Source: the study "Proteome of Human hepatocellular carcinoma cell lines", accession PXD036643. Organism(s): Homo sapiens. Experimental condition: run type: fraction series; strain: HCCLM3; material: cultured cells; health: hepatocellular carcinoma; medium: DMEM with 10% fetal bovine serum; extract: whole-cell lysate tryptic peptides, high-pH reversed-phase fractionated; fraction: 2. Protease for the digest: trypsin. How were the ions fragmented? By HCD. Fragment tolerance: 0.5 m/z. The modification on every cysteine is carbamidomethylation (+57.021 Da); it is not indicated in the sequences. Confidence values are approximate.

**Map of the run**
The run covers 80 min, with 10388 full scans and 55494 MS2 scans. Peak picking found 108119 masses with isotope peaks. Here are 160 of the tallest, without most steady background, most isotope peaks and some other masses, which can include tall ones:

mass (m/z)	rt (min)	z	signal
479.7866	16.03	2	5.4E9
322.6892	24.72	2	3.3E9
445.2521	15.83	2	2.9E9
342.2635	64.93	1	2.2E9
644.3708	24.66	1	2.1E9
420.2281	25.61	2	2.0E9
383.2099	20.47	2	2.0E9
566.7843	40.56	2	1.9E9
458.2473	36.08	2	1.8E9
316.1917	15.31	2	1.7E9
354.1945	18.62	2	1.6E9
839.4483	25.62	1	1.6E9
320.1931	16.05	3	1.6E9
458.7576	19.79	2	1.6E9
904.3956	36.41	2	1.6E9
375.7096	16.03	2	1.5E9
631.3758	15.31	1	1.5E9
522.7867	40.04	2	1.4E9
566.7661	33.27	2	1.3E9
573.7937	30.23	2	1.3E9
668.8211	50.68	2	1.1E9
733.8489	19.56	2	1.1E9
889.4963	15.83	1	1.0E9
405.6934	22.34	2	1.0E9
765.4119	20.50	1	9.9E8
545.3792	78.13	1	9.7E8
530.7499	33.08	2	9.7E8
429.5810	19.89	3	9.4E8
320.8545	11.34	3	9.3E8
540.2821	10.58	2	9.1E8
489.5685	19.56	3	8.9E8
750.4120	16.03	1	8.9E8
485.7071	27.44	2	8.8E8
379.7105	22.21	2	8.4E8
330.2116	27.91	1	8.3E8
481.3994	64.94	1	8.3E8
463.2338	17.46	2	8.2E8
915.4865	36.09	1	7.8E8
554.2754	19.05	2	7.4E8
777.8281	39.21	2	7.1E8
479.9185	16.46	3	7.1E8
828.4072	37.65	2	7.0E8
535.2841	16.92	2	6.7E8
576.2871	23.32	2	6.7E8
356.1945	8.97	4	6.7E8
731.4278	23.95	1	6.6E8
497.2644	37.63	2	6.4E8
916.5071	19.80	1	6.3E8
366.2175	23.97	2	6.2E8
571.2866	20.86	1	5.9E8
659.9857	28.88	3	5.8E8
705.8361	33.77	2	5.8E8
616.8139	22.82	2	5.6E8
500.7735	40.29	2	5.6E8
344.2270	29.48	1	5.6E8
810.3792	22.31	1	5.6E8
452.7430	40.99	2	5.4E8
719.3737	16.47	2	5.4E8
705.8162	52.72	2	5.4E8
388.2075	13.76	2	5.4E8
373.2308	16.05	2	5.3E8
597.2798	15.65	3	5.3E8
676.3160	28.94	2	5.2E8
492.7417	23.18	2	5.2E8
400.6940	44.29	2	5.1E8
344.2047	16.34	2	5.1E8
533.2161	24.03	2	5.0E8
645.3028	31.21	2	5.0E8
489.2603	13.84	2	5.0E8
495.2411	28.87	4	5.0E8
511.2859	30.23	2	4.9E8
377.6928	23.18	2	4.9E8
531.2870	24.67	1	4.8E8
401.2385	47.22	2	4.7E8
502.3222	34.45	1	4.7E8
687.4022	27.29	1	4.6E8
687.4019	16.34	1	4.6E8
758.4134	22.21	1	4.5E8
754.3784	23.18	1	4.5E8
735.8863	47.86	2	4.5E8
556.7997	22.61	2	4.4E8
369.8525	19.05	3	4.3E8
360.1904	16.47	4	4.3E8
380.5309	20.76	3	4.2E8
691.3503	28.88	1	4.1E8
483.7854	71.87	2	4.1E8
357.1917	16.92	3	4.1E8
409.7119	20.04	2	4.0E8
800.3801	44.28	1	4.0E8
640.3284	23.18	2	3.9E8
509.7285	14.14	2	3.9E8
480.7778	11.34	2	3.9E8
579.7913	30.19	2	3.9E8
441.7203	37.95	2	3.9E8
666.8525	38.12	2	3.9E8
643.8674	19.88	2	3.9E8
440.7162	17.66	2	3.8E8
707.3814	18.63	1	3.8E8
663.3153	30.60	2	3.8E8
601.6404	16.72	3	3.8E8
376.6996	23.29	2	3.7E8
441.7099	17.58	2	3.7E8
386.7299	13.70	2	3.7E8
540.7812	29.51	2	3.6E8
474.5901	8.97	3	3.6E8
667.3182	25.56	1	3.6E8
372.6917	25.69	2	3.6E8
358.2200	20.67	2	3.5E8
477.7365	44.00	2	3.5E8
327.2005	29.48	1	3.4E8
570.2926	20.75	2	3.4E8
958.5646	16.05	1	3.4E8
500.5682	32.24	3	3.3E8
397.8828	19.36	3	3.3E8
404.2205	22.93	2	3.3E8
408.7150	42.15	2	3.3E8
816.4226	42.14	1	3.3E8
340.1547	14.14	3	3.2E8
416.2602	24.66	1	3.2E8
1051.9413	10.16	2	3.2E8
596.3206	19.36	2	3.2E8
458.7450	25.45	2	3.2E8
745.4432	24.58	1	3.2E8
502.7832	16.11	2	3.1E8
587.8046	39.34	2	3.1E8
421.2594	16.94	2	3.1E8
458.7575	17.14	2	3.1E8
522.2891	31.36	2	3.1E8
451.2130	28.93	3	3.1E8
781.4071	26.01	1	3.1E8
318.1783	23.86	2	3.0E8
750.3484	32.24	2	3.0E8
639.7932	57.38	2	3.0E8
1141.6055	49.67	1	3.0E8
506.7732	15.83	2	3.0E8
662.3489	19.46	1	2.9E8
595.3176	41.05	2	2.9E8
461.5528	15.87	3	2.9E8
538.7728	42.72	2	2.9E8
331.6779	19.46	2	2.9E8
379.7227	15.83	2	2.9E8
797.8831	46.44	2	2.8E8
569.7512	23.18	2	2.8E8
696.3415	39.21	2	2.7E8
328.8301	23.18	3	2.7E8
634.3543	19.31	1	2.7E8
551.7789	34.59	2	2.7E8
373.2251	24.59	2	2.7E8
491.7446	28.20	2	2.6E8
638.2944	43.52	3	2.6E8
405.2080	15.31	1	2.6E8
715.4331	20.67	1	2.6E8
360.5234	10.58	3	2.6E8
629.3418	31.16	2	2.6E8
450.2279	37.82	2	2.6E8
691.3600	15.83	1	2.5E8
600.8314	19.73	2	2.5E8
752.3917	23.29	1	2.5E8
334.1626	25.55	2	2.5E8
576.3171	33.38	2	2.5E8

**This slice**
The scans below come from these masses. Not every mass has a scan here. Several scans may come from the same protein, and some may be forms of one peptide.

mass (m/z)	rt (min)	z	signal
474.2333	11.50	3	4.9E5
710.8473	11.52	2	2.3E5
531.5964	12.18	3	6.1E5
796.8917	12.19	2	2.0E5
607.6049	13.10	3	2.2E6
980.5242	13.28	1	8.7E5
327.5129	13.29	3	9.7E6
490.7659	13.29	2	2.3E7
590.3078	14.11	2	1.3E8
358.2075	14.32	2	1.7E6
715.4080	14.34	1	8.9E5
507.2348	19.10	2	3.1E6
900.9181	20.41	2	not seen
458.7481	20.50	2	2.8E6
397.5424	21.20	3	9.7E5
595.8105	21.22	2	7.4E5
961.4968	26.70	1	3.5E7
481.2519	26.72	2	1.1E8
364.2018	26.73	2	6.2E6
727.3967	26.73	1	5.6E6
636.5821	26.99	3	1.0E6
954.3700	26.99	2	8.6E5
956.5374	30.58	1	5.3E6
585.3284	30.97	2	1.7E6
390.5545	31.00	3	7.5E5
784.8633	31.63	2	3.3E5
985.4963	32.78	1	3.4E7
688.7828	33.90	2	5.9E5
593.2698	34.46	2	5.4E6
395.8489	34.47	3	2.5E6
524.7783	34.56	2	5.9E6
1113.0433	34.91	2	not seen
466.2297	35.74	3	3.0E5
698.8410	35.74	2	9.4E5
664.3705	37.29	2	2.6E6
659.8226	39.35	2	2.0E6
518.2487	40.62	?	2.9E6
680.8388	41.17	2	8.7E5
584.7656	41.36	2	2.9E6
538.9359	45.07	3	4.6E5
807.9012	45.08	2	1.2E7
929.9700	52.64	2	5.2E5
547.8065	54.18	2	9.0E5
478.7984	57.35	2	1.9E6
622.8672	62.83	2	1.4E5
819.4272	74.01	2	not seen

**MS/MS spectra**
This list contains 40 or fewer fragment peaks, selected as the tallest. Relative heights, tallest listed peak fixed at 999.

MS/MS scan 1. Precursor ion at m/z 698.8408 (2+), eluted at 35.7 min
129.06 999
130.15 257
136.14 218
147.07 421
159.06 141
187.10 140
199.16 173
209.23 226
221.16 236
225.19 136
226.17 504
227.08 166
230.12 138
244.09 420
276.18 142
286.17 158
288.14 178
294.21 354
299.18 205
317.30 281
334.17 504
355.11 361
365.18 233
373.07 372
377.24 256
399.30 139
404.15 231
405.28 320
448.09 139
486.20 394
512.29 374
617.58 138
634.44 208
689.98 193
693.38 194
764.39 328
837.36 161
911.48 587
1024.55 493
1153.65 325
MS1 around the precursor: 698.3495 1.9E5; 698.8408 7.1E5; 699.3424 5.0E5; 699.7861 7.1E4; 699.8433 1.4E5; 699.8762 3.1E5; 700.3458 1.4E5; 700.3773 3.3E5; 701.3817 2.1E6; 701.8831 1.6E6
Suggested sequence: DKELFACESAVK, probability 0.99
Source protein: UPF0415 protein C7orf25 (C7orf25, Q9BPX7)
Ions assigned: 129.06 (y1-H2O), 147.07 (y1), 226.17 (b2-H2O), 244.09 (b2), 299.18 (y3-H2O), 317.30 (y3), 355.11 (b3-H2O), 373.07 (b3), 404.15 (y4), 486.20 (b4), 689.98 (precursor-H2O 2+), 693.38 (y6), 764.39 (y7), 911.48 (y8), 1024.55 (y9), 1153.65 (y10)

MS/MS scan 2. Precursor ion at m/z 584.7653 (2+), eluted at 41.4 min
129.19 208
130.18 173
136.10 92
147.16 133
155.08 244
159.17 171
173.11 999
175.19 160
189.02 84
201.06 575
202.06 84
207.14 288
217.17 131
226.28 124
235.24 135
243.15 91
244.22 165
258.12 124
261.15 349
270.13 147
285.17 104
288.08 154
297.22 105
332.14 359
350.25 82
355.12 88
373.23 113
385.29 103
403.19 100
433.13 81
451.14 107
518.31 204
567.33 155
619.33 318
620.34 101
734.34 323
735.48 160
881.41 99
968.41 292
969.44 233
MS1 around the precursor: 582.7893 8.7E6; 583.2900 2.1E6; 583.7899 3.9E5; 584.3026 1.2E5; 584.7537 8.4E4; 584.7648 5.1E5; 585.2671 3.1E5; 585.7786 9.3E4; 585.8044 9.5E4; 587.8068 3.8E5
Suggested sequence: AESFDTWANK, probability 0.99
Source protein: Lysine-specific demethylase 5C (KDM5C, P41229) (or a close relative)
Ions assigned: 129.19 (y1-H2O), 147.16 (y1), 159.17 (imm. W), 173.11 (a2), 201.06 (b2), 243.15 (y2-H2O), 244.22 (y2-NH3), 261.15 (y2), 270.13 (b3-H2O), 288.08 (b3), 332.14 (y3), 518.31 (y4), 619.33 (y5), 620.34 (y5 isotope), 734.34 (y6), 735.48 (y6 isotope), 881.41 (y7), 968.41 (y8)

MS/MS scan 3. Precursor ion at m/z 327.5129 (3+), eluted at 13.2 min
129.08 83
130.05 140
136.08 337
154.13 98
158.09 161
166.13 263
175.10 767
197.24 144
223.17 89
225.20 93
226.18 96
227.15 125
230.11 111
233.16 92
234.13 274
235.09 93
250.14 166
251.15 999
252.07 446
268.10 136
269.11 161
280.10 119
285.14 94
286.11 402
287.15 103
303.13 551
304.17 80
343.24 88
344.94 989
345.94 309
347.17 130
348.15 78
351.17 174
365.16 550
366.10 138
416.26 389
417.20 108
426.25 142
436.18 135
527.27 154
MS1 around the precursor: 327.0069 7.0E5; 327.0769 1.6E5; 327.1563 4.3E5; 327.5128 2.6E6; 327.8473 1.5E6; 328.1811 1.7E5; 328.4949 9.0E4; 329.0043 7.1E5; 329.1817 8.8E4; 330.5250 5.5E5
Suggested sequence: IHNAELQR, probability 0.99
Source protein: Aspartate--tRNA ligase, mitochondrial (DARS2, Q6PI48)
Ions assigned: 158.09 (y1-NH3), 175.10 (y1), 223.17 (a2), 233.16 (b2-H2O), 251.15 (b2), 285.14 (y2-H2O), 303.13 (y2), 365.16 (b3), 366.10 (b3 isotope), 416.26 (y3), 417.20 (y3 isotope), 436.18 (b4)

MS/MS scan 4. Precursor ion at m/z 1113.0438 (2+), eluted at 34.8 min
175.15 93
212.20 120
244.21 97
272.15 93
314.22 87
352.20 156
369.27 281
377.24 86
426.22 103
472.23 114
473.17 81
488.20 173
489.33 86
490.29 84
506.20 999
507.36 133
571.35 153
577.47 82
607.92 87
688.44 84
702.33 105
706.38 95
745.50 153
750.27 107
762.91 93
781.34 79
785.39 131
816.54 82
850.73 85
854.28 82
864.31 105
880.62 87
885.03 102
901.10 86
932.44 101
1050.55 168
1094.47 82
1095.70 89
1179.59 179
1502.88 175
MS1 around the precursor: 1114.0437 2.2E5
Suggested sequence: KDYQTSPLLETQAEDHPPR, probability 0.99
Source protein: Scinderin (SCIN, Q9Y6U3)
Ions assigned: 175.15 (y1), 244.21 (b2), 272.15 (y2), 352.20 (y3-NH3), 369.27 (y3), 506.20 (y4), 507.36 (y4 isotope), 706.38 (b6-NH3), 750.27 (y6), 901.10 (y16-H2O 2+), 932.44 (y8-NH3), 1050.55 (y9), 1179.59 (y10), 1502.88 (y13)

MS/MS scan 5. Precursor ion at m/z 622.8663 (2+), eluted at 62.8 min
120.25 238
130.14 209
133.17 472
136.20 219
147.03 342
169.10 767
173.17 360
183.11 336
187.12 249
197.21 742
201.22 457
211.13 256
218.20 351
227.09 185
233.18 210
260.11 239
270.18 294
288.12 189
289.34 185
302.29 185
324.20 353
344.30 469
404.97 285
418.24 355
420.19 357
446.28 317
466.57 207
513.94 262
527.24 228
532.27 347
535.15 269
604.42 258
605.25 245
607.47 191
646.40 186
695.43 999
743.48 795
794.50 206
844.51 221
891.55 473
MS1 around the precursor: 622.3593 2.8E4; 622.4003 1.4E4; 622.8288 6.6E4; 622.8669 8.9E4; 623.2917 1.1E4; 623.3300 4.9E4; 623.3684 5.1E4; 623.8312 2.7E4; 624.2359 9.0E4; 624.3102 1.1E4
Suggested sequence: LSSLTPLIMAAK, probability 0.99
Source protein: Serine/threonine-protein kinase PAK 2 (PAK2, Q13177)
Ions assigned: 130.14 (y1-NH3), 147.03 (y1), 173.17 (a2), 183.11 (b2-H2O), 201.22 (b2), 218.20 (y2), 260.11 (a3), 270.18 (b3-H2O), 288.12 (b3), 324.20 (y6 2+), 420.19 (y4), 513.94 (y10-H2O 2+), 646.40 (y6), 743.48 (y7), 844.51 (y8)

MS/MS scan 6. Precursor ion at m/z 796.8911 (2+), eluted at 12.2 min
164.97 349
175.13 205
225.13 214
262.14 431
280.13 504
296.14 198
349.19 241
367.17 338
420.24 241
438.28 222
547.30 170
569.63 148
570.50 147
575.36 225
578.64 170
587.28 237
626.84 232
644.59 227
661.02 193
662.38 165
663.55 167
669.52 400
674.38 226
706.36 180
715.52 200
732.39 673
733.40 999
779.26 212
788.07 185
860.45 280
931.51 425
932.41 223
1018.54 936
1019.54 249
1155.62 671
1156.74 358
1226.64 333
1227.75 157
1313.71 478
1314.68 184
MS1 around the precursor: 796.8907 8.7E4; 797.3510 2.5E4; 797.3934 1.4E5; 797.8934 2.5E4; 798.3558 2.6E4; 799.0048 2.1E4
Suggested sequence: AAHSAHSASVSPVESR, probability 0.99
Source protein: Splicing factor, suppressor of white-apricot homolog (SFSWAP, Q12872)
Ions assigned: 175.13 (y1), 262.14 (y2), 280.13 (b3), 349.19 (b4-H2O), 367.17 (b4), 420.24 (b5-H2O), 438.28 (b5), 547.30 (a6), 575.36 (b6), 578.64 (y11 2+), 587.28 (y5), 662.38 (b7), 674.38 (y6), 733.40 (b8), 788.07 (precursor-H2O 2+), 860.45 (y8), 931.51 (y9), 932.41 (y9 isotope), 1018.54 (y10), 1019.54 (y10 isotope), 1155.62 (y11), 1156.74 (y11 isotope), 1226.64 (y12), 1227.75 (y12 isotope), 1313.71 (y13), 1314.68 (y13 isotope)

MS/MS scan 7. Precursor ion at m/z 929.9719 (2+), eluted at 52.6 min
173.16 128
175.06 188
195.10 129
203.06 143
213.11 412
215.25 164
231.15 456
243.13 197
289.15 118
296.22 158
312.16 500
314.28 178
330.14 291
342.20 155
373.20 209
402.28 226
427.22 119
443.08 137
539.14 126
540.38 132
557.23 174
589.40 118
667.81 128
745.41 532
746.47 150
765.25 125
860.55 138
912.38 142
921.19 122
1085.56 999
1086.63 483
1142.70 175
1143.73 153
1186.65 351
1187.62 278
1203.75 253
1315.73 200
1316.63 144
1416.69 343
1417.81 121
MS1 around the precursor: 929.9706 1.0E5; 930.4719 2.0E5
Suggested sequence: ETVLTETPQDTIELNR, probability 0.99
Source protein: Cell division cycle protein 27 homolog (CDC27, P30260)
Ions assigned: 175.06 (y1), 203.06 (a2), 213.11 (b2-H2O), 231.15 (b2), 289.15 (y2), 312.16 (b3-H2O), 330.14 (b3), 402.28 (y3), 745.41 (y6), 746.47 (y6 isotope), 860.55 (y7), 921.19 (precursor-H2O 2+), 1085.56 (y9), 1086.63 (y9 isotope), 1186.65 (y10), 1187.62 (y10 isotope), 1315.73 (y11), 1316.63 (y11 isotope), 1416.69 (y12), 1417.81 (y12 isotope)

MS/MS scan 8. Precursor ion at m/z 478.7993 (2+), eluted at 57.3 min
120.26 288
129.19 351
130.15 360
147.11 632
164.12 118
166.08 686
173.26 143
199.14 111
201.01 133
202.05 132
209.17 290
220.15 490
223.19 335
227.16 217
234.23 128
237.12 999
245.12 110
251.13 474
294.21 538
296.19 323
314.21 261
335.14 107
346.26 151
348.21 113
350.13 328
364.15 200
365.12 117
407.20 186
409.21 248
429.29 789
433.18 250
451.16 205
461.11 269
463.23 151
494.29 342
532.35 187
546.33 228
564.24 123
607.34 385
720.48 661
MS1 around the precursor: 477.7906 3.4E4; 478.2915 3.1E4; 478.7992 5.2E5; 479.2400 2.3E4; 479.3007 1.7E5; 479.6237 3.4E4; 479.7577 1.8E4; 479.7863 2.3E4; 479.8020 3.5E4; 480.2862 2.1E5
Suggested sequence: VHLLSLFK, probability 0.99
Source protein: Scinderin (SCIN, Q9Y6U3)
Ions assigned: 129.19 (y1-H2O), 147.11 (y1), 209.17 (a2), 237.12 (b2), 294.21 (y2), 350.13 (b3), 407.20 (y3), 429.29 (y7 2+), 463.23 (b4), 494.29 (y4), 532.35 (b5-H2O), 607.34 (y5), 720.48 (y6)

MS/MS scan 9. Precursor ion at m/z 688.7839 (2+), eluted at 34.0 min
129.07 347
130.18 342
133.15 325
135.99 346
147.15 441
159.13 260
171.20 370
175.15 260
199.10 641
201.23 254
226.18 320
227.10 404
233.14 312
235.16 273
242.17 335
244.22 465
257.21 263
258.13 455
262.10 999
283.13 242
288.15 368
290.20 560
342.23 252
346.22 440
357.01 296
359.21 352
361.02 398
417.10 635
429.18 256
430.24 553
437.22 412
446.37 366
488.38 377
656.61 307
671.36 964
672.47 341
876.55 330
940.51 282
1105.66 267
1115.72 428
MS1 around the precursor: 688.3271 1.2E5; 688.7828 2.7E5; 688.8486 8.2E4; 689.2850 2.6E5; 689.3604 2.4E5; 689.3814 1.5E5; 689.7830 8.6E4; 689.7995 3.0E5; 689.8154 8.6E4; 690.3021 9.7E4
Suggested sequence: CEFCEYAAAQK, probability 0.99
Source protein: Zinc finger protein 217 (ZNF217, O75362)
Ions assigned: 129.07 (y1-H2O), 133.15 (a1), 135.99 (imm. Y), 147.15 (y1), 257.21 (y2-H2O), 262.10 (a2), 290.20 (b2), 346.22 (y3), 437.22 (b3), 488.38 (y5), 940.51 (y8)

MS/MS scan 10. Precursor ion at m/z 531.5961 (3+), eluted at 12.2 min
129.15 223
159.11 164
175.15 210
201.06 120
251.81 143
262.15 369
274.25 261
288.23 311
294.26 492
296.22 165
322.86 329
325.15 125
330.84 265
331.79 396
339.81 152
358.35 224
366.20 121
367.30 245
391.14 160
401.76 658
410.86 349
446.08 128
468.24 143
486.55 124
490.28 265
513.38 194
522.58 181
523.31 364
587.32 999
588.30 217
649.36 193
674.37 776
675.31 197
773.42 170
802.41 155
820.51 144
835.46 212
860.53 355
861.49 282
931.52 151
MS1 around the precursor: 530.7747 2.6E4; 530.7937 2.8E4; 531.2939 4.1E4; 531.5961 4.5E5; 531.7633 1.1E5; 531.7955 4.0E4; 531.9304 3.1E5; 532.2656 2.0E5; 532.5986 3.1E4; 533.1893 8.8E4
The same neutral mass as scan 6, in a different charge state and at about the same time. Recurring here: that scan's y1, y2, y5, y6, y8 and y9.
Suggested sequence: AAHSAHSASVSPVESR, probability 0.99
Source protein: Splicing factor, suppressor of white-apricot homolog (SFSWAP, Q12872)
Ions assigned: 175.15 (y1), 262.15 (y2), 274.25 (b9 3+), 288.23 (b6 2+), 294.26 (y5 2+), 331.79 (b7 2+), 358.35 (b8-H2O 2+), 367.30 (b8 2+ or b4), 391.14 (y3), 401.76 (b13 3+ or b9-H2O 2+), 410.86 (b9 2+), 490.28 (y4), 587.32 (y5), 588.30 (y5 isotope), 674.37 (y6), 675.31 (y6 isotope), 773.42 (y7), 802.41 (b9-H2O), 820.51 (b9), 860.53 (y8), 931.52 (y9)

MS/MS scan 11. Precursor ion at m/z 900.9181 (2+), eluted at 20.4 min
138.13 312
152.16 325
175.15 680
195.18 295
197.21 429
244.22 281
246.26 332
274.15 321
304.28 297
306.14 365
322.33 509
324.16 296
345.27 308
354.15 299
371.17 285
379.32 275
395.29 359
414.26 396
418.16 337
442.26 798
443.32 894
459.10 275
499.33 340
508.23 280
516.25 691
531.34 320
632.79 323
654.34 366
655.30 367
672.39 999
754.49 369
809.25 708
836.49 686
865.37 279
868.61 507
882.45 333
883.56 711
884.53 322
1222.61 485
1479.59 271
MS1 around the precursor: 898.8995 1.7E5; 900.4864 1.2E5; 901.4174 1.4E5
Suggested sequence: ALHGEATNSMASDNQVR, probability 0.99
Source protein: a variant or close relative of Double-stranded RNA-specific adenosine deaminase (ADAR, P55265)
Ions assigned: 175.15 (y1), 274.15 (y2), 304.28 (b3-H2O), 322.33 (b3), 379.32 (b4), 508.23 (b5), 516.25 (y4), 809.25 (y15 2+), 865.37 (y16 2+), 1222.61 (y11), 1479.59 (y14)

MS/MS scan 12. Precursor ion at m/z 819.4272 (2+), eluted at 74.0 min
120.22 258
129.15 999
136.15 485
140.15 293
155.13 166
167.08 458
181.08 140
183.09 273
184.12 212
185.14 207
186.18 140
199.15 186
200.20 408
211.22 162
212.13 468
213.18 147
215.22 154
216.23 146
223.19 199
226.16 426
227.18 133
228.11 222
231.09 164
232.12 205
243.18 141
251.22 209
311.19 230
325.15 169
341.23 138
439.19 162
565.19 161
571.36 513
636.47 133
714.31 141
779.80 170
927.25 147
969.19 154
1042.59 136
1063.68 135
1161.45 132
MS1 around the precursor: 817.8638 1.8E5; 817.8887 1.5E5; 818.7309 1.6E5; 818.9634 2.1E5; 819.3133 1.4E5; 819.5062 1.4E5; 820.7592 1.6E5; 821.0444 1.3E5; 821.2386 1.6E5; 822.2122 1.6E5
Suggested sequence: unassigned

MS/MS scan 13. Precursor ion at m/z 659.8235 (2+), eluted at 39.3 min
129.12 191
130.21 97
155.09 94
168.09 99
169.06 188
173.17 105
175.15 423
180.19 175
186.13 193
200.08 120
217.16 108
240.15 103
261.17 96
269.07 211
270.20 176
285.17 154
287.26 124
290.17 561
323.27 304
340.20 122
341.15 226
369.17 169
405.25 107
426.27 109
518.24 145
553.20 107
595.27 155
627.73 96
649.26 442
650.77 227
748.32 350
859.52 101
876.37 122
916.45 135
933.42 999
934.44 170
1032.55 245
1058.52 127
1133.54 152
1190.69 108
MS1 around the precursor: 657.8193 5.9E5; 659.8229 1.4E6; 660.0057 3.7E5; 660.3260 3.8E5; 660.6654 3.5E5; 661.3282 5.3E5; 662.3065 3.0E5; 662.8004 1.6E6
Suggested sequence: QGTVGQVMLDDR, probability 0.99
Source protein: Nucleoporin NUP188 (NUP188, Q5SRE5)
Ions assigned: 168.09 (b2-H2O), 169.06 (b2-NH3), 175.15 (y1), 186.13 (b2), 269.07 (b3-H2O), 287.26 (b3), 290.17 (y2), 369.17 (b4-NH3), 405.25 (y3), 426.27 (b5-NH3), 518.24 (y4), 553.20 (b6-H2O), 649.26 (y5), 650.77 (precursor-H2O 2+), 748.32 (y6), 876.37 (y7), 916.45 (y8-NH3), 933.42 (y8), 934.44 (y8 isotope), 1032.55 (y9), 1133.54 (y10), 1190.69 (y11)

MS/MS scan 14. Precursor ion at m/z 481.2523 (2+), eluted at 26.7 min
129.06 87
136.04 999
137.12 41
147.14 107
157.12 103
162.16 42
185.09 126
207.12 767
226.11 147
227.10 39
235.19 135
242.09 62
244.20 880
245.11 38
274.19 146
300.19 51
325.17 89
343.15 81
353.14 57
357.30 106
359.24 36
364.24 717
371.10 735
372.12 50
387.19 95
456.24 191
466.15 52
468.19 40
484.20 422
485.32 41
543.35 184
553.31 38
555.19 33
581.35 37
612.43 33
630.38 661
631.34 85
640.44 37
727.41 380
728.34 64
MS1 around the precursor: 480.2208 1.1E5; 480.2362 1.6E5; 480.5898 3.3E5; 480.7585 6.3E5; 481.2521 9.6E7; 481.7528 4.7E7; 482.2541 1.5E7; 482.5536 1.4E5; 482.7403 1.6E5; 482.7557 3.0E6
Suggested sequence: YAPSGEIPK, probability 0.99
Source protein: UDP-glucose 6-dehydrogenase (UGDH, O60701)
Ions assigned: 129.06 (y1-H2O), 147.14 (y1), 207.12 (a2), 226.11 (y2-H2O), 235.19 (b2), 244.20 (y2), 357.30 (y3), 364.24 (y7 2+), 543.35 (y5), 612.43 (y6-H2O), 630.38 (y6), 631.34 (y6 isotope), 727.41 (y7), 728.34 (y7 isotope)

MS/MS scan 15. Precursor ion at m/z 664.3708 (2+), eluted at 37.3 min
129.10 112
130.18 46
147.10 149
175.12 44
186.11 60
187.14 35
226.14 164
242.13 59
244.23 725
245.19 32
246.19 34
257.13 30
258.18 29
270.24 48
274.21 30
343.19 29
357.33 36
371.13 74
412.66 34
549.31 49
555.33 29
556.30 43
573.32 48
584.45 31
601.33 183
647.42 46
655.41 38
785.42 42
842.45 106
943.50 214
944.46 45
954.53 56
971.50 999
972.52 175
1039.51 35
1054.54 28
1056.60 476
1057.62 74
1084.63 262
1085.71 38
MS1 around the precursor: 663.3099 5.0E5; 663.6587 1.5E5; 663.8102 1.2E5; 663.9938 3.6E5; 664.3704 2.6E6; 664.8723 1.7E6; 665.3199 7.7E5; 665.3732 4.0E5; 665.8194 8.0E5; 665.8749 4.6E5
Against scan 14, the neutral mass is about 366.24 Da heavier. Shared peaks include scan 14's y1, y2 and y3. Moved by the same mass: scan 14's b2 to 601.33 (b5 here).
Suggested sequence: RIPYAPSGEIPK, probability 0.99
Source protein: UDP-glucose 6-dehydrogenase (UGDH, O60701)
Ions assigned: 129.10 (a1 or y1-H2O), 147.10 (y1), 226.14 (y2-H2O), 242.13 (a2), 244.23 (y2), 270.24 (b2), 357.33 (y3), 573.32 (a5), 584.45 (b5-NH3), 601.33 (b5), 655.41 (precursor-H2O 2+), 785.42 (b7), 842.45 (b8), 943.50 (y9-H2O or a9), 954.53 (b9-NH3), 971.50 (b9), 972.52 (b9 isotope), 1056.60 (a10), 1084.63 (b10), 1085.71 (b10 isotope)

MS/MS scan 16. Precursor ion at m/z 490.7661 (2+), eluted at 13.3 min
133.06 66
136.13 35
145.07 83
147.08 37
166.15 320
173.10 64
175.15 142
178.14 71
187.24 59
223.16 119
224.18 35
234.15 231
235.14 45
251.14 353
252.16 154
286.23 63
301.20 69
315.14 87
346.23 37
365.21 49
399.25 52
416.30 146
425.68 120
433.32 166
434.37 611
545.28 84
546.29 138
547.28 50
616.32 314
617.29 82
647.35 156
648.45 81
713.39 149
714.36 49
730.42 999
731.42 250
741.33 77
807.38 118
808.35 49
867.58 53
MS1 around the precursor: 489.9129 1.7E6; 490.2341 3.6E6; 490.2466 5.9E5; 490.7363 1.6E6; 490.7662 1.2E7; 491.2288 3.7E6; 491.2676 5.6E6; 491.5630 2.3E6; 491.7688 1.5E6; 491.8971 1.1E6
Same neutral mass as scan 3, in a different charge state and at about the same time. Shared peaks include scan 3's b2, b3, y1 and y3.
Suggested sequence: IHNAELQR, probability 0.99
Source protein: Aspartate--tRNA ligase, mitochondrial (DARS2, Q6PI48)
Ions assigned: 175.15 (y1), 223.16 (a2), 234.15 (b2-NH3), 251.14 (b2), 286.23 (y2-NH3), 365.21 (b3), 399.25 (y3-NH3), 416.30 (y3), 434.37 (y7 2+), 545.28 (y4), 616.32 (y5), 617.29 (y5 isotope), 713.39 (y6-NH3), 714.36 (y6-NH3 isotope), 730.42 (y6), 731.42 (y6 isotope), 867.58 (y7)

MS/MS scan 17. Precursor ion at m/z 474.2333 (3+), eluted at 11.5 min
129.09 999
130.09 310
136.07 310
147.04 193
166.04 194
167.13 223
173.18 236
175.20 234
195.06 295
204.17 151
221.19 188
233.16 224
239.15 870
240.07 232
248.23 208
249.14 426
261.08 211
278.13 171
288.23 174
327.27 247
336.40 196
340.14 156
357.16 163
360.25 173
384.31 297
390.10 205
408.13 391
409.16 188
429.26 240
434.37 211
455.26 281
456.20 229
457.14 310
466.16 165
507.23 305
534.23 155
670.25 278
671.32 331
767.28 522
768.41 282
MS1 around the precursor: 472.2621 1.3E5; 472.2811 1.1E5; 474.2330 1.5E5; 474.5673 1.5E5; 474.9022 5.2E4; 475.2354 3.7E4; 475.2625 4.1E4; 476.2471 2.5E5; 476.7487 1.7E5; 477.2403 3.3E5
Suggested sequence: THTGEKPYVCTK, probability 0.99
Source protein: Zinc finger and SCAN domain-containing protein 21 (ZSCAN21, Q9Y5A6)
Ions assigned: 129.09 (y1-H2O), 136.07 (imm. Y), 147.04 (y1), 239.15 (b2), 248.23 (y2), 340.14 (b3), 384.31 (y6 2+), 390.10 (y3-H2O), 408.13 (y3), 507.23 (y4), 670.25 (y5), 767.28 (y6), 768.41 (y6 isotope)

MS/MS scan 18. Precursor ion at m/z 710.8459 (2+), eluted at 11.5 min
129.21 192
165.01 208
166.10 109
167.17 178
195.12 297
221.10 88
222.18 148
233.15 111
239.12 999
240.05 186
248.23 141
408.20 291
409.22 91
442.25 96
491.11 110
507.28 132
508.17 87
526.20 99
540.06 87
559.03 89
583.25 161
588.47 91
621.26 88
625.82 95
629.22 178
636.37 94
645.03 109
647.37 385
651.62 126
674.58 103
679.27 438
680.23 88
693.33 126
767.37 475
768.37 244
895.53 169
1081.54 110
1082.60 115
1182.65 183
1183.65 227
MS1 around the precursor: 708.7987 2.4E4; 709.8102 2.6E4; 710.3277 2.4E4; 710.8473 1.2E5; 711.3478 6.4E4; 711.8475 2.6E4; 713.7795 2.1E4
The same neutral mass as scan 17, in a different charge state and at about the same time. Recurring here: scan 17's b2, y2, y3, y4 and y6.
Suggested sequence: THTGEKPYVCTK, probability 0.99
Source protein: Zinc finger and SCAN domain-containing protein 21 (ZSCAN21, Q9Y5A6)
Ions assigned: 129.21 (y1-H2O), 221.10 (b2-H2O), 239.12 (b2), 248.23 (y2), 408.20 (y3), 409.22 (y3 isotope), 507.28 (y4), 526.20 (b5), 636.37 (b6-H2O), 767.37 (y6), 768.37 (y6 isotope), 895.53 (y7), 1081.54 (y9), 1182.65 (y10)

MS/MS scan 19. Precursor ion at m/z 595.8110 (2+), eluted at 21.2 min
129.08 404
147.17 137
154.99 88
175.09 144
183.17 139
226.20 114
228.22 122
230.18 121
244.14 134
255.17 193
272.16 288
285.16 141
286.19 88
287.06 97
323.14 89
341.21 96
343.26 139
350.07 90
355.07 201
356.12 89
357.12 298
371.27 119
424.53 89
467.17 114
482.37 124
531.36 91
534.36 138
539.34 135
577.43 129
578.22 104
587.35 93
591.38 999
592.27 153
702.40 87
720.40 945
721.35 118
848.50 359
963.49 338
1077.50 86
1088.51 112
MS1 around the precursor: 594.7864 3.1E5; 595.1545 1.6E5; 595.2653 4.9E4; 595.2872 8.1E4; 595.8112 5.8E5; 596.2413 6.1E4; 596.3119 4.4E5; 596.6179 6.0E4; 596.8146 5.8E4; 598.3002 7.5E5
Suggested sequence: LNDKEGYVPR, probability 0.99
Source protein: Apoptosis-stimulating of p53 protein 2 (TP53BP2, Q13625)
Ions assigned: 175.09 (y1), 228.22 (b2), 255.17 (y2-NH3), 272.16 (y2), 343.26 (b3), 371.27 (y3), 482.37 (y8 2+), 534.36 (y4), 539.34 (y9 2+), 591.38 (y5), 592.27 (y5 isotope), 702.40 (y6-H2O), 720.40 (y6), 721.35 (y6 isotope), 848.50 (y7), 963.49 (y8), 1077.50 (y9)

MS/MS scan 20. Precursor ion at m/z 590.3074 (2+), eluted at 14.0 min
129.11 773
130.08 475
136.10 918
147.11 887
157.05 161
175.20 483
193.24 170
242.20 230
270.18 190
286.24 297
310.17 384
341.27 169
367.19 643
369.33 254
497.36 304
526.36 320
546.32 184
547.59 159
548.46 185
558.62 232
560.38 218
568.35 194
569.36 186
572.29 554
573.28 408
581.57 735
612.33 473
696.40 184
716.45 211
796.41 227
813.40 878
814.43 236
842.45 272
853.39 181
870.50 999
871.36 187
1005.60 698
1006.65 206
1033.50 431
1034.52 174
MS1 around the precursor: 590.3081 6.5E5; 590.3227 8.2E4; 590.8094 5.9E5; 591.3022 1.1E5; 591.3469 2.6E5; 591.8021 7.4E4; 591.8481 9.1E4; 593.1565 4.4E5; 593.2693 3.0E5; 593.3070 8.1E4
Suggested sequence: RIVQN(deam)SNGYK, probability 0.50 / RIVQNSN(deam)GYK, probability 0.45
Localization is not certain.
Source protein: UDP-glucose 6-dehydrogenase (UGDH, O60701)
Ions assigned under the best match: 129.11 (a1), 136.10 (imm. Y), 147.11 (y1), 242.20 (a2), 270.18 (b2), 310.17 (y2), 341.27 (a3), 367.19 (y3), 369.33 (b3), 497.36 (b4), 568.35 (y5), 581.57 (precursor-H2O 2+), 612.33 (b5), 796.41 (b7-NH3), 813.40 (b7), 814.43 (b7 isotope), 842.45 (a8), 853.39 (b8-NH3), 870.50 (b8), 871.36 (b8 isotope), 1033.50 (b9), 1034.52 (b9 isotope)

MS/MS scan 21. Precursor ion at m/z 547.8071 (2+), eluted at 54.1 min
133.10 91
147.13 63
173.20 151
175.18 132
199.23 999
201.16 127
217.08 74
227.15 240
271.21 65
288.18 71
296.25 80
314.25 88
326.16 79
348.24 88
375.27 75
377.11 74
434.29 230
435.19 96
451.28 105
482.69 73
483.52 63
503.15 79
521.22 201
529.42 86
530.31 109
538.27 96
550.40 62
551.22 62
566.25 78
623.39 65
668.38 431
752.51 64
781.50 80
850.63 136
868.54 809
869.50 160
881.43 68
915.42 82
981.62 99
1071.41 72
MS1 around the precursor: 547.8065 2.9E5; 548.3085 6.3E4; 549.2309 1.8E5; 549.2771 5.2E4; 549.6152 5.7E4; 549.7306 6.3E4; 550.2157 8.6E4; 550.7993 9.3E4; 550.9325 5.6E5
Suggested sequence: IISIFSGTEK, probability 0.99
Source protein: Serine/threonine-protein kinase PAK 2 (PAK2, Q13177)
Ions assigned: 147.13 (y1), 199.23 (a2), 227.15 (b2), 296.25 (b3-H2O), 314.25 (b3), 377.11 (y3), 434.29 (y4), 521.22 (y5), 668.38 (y6), 781.50 (y7), 868.54 (y8), 869.50 (y8 isotope), 981.62 (y9)

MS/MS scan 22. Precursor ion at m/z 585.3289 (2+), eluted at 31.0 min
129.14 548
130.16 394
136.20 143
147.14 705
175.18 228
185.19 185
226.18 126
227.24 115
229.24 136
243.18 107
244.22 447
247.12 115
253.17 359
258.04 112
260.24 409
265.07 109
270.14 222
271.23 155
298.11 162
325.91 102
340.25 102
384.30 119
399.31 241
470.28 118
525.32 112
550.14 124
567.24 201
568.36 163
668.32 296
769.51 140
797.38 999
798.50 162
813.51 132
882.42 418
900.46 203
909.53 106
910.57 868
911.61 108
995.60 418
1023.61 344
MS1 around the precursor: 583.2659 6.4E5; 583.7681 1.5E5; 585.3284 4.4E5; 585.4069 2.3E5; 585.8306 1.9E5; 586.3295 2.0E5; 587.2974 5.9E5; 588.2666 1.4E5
Suggested sequence: IRPGEDELLK, probability 0.99
Source protein: Mediator of RNA polymerase II transcription subunit 12 (MED12, Q93074)
Ions assigned: 129.14 (y1-H2O), 147.14 (y1), 243.18 (y2-NH3), 253.17 (b2-NH3), 260.24 (y2), 270.14 (b2), 399.31 (b7 2+), 525.32 (a5), 668.32 (b6), 797.38 (b7), 798.50 (b7 isotope), 900.46 (y8), 910.57 (b8), 911.61 (b8 isotope), 1023.61 (b9)

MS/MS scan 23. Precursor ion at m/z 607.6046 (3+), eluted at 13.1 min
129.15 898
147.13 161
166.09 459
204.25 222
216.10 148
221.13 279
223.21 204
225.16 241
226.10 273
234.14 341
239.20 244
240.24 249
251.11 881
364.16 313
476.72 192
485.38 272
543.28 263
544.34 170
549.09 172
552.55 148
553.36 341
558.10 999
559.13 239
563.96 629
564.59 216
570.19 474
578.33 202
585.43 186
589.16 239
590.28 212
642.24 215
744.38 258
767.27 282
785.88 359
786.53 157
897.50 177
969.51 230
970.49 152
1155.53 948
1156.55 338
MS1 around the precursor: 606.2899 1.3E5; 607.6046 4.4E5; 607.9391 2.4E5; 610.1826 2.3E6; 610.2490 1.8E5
Suggested sequence: IHTGEKPYQCNECGK, probability 0.80 / LHTGEKPYQCNECGK, probability 0.15
The sequence fits with Ile and with Leu.
Source protein: Zinc finger and SCAN domain-containing protein 21 (ZSCAN21, Q9Y5A6) (or a close relative)
Ions assigned under the best match: 129.15 (y1-H2O), 147.13 (y1), 204.25 (y2), 223.21 (a2), 251.11 (b2), 364.16 (y3), 570.19 (y14 3+), 578.33 (y9 2+), 589.16 (y5-H2O), 642.24 (y10 2+), 767.27 (y6), 785.88 (y13 2+), 1155.53 (y9), 1156.55 (y9 isotope)

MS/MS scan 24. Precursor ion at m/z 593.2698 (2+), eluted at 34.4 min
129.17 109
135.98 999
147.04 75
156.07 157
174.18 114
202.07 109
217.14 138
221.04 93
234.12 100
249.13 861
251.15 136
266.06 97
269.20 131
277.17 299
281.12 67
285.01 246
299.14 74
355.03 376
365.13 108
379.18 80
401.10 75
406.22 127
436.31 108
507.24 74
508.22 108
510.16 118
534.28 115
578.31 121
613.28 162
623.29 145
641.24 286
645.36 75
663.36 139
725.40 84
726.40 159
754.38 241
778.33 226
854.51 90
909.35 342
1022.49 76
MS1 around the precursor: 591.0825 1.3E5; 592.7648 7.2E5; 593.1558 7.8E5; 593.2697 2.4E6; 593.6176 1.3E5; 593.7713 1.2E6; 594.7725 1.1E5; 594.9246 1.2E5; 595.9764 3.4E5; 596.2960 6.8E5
Suggested sequence: YLMDEGAHLH, probability 0.99
Source protein: UDP-glucose 6-dehydrogenase (UGDH, O60701)
Ions assigned: 156.07 (y1), 249.13 (a2), 251.15 (y2-H2O), 269.20 (y2), 277.17 (b2), 406.22 (y3), 534.28 (y5), 645.36 (y6-H2O), 663.36 (y6), 778.33 (y7), 909.35 (y8), 1022.49 (y9)

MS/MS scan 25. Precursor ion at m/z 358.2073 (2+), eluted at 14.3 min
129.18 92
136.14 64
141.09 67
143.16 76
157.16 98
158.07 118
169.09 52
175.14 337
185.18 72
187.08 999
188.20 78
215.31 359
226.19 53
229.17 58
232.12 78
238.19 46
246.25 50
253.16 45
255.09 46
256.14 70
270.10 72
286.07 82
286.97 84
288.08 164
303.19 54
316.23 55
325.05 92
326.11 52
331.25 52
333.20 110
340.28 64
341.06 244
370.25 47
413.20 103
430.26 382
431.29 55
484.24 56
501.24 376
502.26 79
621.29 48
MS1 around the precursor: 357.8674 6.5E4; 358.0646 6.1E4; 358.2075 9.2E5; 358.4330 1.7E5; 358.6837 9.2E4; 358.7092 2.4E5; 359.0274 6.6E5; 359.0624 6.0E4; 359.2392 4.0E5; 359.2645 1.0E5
Suggested sequence: TLAPSAR, probability 0.95
Source protein: Lysine-specific demethylase 5C (KDM5C, P41229)
Ions assigned: 157.16 (y1-H2O), 158.07 (y1-NH3), 175.14 (y1), 187.08 (a2), 229.17 (y2-NH3), 246.25 (y2), 286.07 (b3), 316.23 (y3-NH3), 333.20 (y3), 413.20 (y4-NH3), 430.26 (y4), 431.29 (y4 isotope), 484.24 (y5-NH3), 501.24 (y5), 502.26 (y5 isotope)

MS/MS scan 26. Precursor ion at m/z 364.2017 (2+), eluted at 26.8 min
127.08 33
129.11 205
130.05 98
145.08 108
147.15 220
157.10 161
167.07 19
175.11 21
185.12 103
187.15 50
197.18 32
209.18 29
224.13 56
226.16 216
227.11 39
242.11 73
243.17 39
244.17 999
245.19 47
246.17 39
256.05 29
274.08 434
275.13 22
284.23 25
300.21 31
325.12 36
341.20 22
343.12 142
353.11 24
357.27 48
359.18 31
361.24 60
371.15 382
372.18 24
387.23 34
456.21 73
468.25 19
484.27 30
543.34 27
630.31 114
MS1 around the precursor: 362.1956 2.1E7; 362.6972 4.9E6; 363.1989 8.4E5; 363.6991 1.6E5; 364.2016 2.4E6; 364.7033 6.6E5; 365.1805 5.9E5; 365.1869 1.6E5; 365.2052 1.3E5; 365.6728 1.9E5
Relative to scan 14, this peptide measures about 234.10 Da lighter. The two peak together, so the shorter may have broken off the longer in the ion source. Shared peaks include that scan's y1, y2, y3, y5 and y6.
Suggested sequence: PSGEIPK, probability 0.99
Source protein: UDP-glucose 6-dehydrogenase (UGDH, O60701)
Ions assigned: 129.11 (y1-H2O), 147.15 (y1), 157.10 (a2), 167.07 (b2-H2O), 185.12 (b2), 224.13 (b3-H2O), 226.16 (y2-H2O), 242.11 (b3), 244.17 (y2), 343.12 (a4), 353.11 (b4-H2O), 357.27 (y3), 371.15 (b4), 372.18 (b4 isotope), 456.21 (a5), 468.25 (y4-H2O), 484.27 (b5), 543.34 (y5), 630.31 (y6)

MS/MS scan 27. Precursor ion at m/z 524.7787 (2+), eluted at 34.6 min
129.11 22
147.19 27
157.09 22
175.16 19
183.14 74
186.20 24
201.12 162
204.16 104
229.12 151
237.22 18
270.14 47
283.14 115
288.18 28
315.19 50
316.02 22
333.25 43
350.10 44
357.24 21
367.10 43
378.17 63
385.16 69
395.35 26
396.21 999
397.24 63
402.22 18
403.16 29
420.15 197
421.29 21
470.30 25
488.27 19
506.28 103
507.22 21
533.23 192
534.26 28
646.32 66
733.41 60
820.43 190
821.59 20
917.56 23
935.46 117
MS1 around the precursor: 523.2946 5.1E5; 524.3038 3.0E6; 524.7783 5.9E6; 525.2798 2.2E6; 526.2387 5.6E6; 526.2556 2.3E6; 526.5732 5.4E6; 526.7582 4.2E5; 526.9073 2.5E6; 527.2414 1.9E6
Suggested sequence: LDSSIISEGK, probability 0.99
Source protein: Cell division cycle protein 27 homolog (CDC27, P30260)
Ions assigned: 129.11 (y1-H2O), 147.19 (y1), 186.20 (y2-H2O), 201.12 (a2), 204.16 (y2), 229.12 (b2), 288.18 (a3), 333.25 (y3), 385.16 (b4-H2O), 402.22 (y4-H2O), 420.15 (y4), 421.29 (y4 isotope), 488.27 (a5), 533.23 (y5), 534.26 (y5 isotope), 646.32 (y6), 733.41 (y7), 820.43 (y8), 821.59 (y8 isotope), 917.56 (y9-H2O), 935.46 (y9)

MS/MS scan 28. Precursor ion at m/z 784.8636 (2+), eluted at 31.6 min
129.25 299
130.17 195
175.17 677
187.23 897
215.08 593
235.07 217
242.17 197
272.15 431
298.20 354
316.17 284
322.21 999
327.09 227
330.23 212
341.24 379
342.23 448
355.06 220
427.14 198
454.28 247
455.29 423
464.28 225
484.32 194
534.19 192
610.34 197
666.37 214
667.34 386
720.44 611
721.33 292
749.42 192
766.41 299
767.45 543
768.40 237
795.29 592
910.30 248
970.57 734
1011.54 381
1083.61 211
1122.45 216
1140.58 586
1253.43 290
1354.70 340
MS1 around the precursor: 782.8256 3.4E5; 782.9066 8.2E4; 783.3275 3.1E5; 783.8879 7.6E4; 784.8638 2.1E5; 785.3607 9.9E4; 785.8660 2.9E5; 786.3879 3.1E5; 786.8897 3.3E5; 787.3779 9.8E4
Suggested sequence: TLTLETDQSTSGCR, probability 0.99
Source protein: Tigger transposable element-derived protein 2 (TIGD2, Q4W5G0)
Ions assigned: 175.17 (y1), 187.23 (a2), 215.08 (b2), 298.20 (b3-H2O), 316.17 (b3), 667.34 (y6), 795.29 (y7), 910.30 (y8), 1011.54 (y9), 1122.45 (y10-H2O), 1140.58 (y10), 1253.43 (y11), 1354.70 (y12)

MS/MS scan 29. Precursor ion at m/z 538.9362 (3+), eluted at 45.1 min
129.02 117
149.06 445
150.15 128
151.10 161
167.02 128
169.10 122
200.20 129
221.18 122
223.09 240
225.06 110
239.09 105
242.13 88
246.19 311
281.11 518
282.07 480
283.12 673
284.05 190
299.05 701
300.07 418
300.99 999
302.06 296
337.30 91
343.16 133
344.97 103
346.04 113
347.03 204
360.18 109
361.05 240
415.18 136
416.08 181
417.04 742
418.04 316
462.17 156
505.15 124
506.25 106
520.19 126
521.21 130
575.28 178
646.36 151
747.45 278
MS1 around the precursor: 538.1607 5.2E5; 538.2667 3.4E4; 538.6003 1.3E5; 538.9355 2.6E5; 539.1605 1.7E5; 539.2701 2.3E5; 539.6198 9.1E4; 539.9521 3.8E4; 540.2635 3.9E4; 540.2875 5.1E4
Suggested sequence: ESEPAPASVTALTDAR, probability 0.90
Source protein: Heat shock factor protein 1 (HSF1, Q00613)
Ions assigned: 246.19 (y2), 343.16 (y3-H2O), 346.04 (b3), 361.05 (y3), 462.17 (y4), 521.21 (b11 2+), 575.28 (y5), 646.36 (y6), 747.45 (y7)

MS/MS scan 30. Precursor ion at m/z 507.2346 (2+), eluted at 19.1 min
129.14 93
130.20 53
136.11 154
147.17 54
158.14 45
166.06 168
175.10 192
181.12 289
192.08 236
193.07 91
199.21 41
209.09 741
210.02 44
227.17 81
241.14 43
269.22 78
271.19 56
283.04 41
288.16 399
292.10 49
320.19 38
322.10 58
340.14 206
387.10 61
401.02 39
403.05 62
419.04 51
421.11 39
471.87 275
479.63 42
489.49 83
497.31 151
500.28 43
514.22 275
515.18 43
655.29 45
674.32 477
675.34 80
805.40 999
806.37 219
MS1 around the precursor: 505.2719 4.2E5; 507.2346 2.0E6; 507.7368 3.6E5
Suggested sequence: AHMCPEIR, probability 0.99
Source protein: UDP-glucose 6-dehydrogenase (UGDH, O60701)
Ions assigned: 158.14 (y1-NH3), 175.10 (y1), 181.12 (a2), 192.08 (b2-NH3), 209.09 (b2), 271.19 (y2-NH3), 288.16 (y2), 322.10 (b3-H2O), 340.14 (b3), 471.87 (y7 2+), 497.31 (y4-NH3), 500.28 (b4), 514.22 (y4), 515.18 (y4 isotope), 674.32 (y5), 675.34 (y5 isotope), 805.40 (y6), 806.37 (y6 isotope)

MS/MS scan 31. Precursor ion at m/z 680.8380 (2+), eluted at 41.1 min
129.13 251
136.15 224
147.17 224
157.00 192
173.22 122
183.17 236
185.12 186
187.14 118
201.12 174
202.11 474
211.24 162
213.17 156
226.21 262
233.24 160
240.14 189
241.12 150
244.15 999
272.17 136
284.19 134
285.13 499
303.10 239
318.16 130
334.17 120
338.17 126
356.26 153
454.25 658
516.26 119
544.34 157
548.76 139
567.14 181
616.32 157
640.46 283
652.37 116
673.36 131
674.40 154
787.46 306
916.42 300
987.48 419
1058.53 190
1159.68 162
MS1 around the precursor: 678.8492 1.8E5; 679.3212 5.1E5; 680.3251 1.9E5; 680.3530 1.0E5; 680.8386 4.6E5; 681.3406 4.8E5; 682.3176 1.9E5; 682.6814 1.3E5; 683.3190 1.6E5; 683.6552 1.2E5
Suggested sequence: SNTAAEFGEPLPK, probability 0.99
Source protein: Zinc finger protein 217 (ZNF217, O75362)
Ions assigned: 129.13 (y1-H2O), 147.17 (y1), 185.12 (b2-NH3), 202.11 (b2), 226.21 (y2-H2O), 244.15 (y2), 285.13 (b3-H2O), 303.10 (b3), 356.26 (b4-H2O), 454.25 (y4), 640.46 (y6), 787.46 (y7), 916.42 (y8), 987.48 (y9), 1058.53 (y10), 1159.68 (y11)

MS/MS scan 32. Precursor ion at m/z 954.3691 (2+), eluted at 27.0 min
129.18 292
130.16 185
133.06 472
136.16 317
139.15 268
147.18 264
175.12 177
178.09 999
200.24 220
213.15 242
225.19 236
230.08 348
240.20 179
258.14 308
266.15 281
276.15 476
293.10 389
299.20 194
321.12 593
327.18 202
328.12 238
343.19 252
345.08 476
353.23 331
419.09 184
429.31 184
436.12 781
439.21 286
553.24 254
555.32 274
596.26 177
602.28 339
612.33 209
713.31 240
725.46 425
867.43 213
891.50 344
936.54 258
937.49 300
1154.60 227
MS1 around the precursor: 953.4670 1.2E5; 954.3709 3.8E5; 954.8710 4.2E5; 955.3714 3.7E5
Suggested sequence: CCDCSASLSHQYYEK, probability 0.99
Source protein: LIM domain kinase 1 (LIMK1, P53667)
Ions assigned: 129.18 (y1-H2O), 133.06 (a1), 136.16 (imm. Y), 147.18 (y1), 258.14 (y2-H2O), 276.15 (y2), 293.10 (a2), 321.12 (b2), 419.09 (b3-NH3), 436.12 (b3), 439.21 (y3), 596.26 (b4), 602.28 (y4), 713.31 (y5-NH3), 867.43 (y6), 1154.60 (y9)

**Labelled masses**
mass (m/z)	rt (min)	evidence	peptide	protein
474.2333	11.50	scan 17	THTGEKPYVCTK	ZSCAN21
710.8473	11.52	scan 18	THTGEKPYVCTK	ZSCAN21
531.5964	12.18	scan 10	AAHSAHSASVSPVESR	SFSWAP
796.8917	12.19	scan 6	AAHSAHSASVSPVESR	SFSWAP
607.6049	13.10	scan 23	IHTGEKPYQCNECGK (I or L uncertain)	ZSCAN21 (or a close relative)
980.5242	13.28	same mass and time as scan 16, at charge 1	IHNAELQR	DARS2
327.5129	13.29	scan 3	IHNAELQR	DARS2
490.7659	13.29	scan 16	IHNAELQR	DARS2
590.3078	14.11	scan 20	RIVQN(deam)SNGYK (site uncertain)	UGDH
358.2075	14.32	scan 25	TLAPSAR	KDM5C
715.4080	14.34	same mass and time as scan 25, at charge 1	TLAPSAR	KDM5C
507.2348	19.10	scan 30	AHMCPEIR	UGDH
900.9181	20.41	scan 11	ALHGEATNSMASDNQVR	a variant or close relative of ADAR
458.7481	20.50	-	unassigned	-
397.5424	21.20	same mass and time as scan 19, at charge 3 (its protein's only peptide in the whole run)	LNDKEGYVPR	TP53BP2 (rests on one peptide)
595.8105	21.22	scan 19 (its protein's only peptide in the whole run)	LNDKEGYVPR	TP53BP2 (rests on one peptide)
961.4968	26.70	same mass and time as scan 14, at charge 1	YAPSGEIPK	UGDH
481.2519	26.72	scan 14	YAPSGEIPK	UGDH
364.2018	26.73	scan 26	PSGEIPK	UGDH
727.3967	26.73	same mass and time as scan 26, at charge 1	PSGEIPK	UGDH
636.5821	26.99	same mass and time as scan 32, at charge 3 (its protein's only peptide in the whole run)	CCDCSASLSHQYYEK	LIMK1 (rests on one peptide)
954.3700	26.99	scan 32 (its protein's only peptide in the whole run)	CCDCSASLSHQYYEK	LIMK1 (rests on one peptide)
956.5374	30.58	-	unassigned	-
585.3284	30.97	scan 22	IRPGEDELLK	MED12
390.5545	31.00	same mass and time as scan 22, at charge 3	IRPGEDELLK	MED12
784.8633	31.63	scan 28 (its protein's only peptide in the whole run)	TLTLETDQSTSGCR	TIGD2 (rests on one peptide)
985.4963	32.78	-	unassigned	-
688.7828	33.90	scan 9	CEFCEYAAAQK	ZNF217
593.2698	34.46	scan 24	YLMDEGAHLH	UGDH
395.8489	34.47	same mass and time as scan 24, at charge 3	YLMDEGAHLH	UGDH
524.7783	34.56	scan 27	LDSSIISEGK	CDC27
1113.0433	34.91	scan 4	KDYQTSPLLETQAEDHPPR	SCIN
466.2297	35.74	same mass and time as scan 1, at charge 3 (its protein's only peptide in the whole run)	DKELFACESAVK	C7orf25 (rests on one peptide)
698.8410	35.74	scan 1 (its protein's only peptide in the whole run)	DKELFACESAVK	C7orf25 (rests on one peptide)
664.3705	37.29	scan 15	RIPYAPSGEIPK	UGDH
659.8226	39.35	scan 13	QGTVGQVMLDDR	NUP188
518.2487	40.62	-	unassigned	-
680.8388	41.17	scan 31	SNTAAEFGEPLPK	ZNF217
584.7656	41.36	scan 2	AESFDTWANK	KDM5C (or a close relative)
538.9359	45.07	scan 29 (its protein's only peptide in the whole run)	ESEPAPASVTALTDAR	HSF1 (rests on one peptide)
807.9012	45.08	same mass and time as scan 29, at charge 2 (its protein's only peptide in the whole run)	ESEPAPASVTALTDAR	HSF1 (rests on one peptide)
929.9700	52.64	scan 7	ETVLTETPQDTIELNR	CDC27
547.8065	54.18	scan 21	IISIFSGTEK	PAK2
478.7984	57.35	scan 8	VHLLSLFK	SCIN
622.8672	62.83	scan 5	LSSLTPLIMAAK	PAK2
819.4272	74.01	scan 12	unassigned	-

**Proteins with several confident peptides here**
- Scans 2 and 25: 2 peptides of Lysine-specific demethylase 5C (KDM5C, P41229). These scans cover residues 767-776 and 937-943 of its 1560 residues. 1 of the peptides could also come from a close relative.
- Scans 4 and 8: 2 peptides of Scinderin (SCIN, Q9Y6U3). These scans cover residues 480-487 and 597-615 of its 715 residues.
- Scans 5 and 21: 2 peptides of Serine/threonine-protein kinase PAK 2 (PAK2, Q13177). These scans cover residues 53-62 and 506-517 of its 524 residues.
- Scans 7 and 27: 2 peptides of Cell division cycle protein 27 homolog (CDC27, P30260). These scans cover residues 199-214 and 432-441 of its 824 residues.
- Scans 9 and 31: 2 peptides of Zinc finger protein 217 (ZNF217, O75362). These scans cover residues 501-511 and 906-918 of its 1048 residues.
- Scans 14, 15, 20, 24, 26 and 30: 6 peptides of UDP-glucose 6-dehydrogenase (UGDH, O60701). These scans cover residues 24-31, 115-124, 356-365 and 470-481 of its 494 residues.
- Scans 17, 18 and 23: 2 peptides of Zinc finger and SCAN domain-containing protein 21 (ZSCAN21, Q9Y5A6). These scans cover residues 298-309 and 381-395 of its 473 residues. 1 of the peptides could also come from a close relative.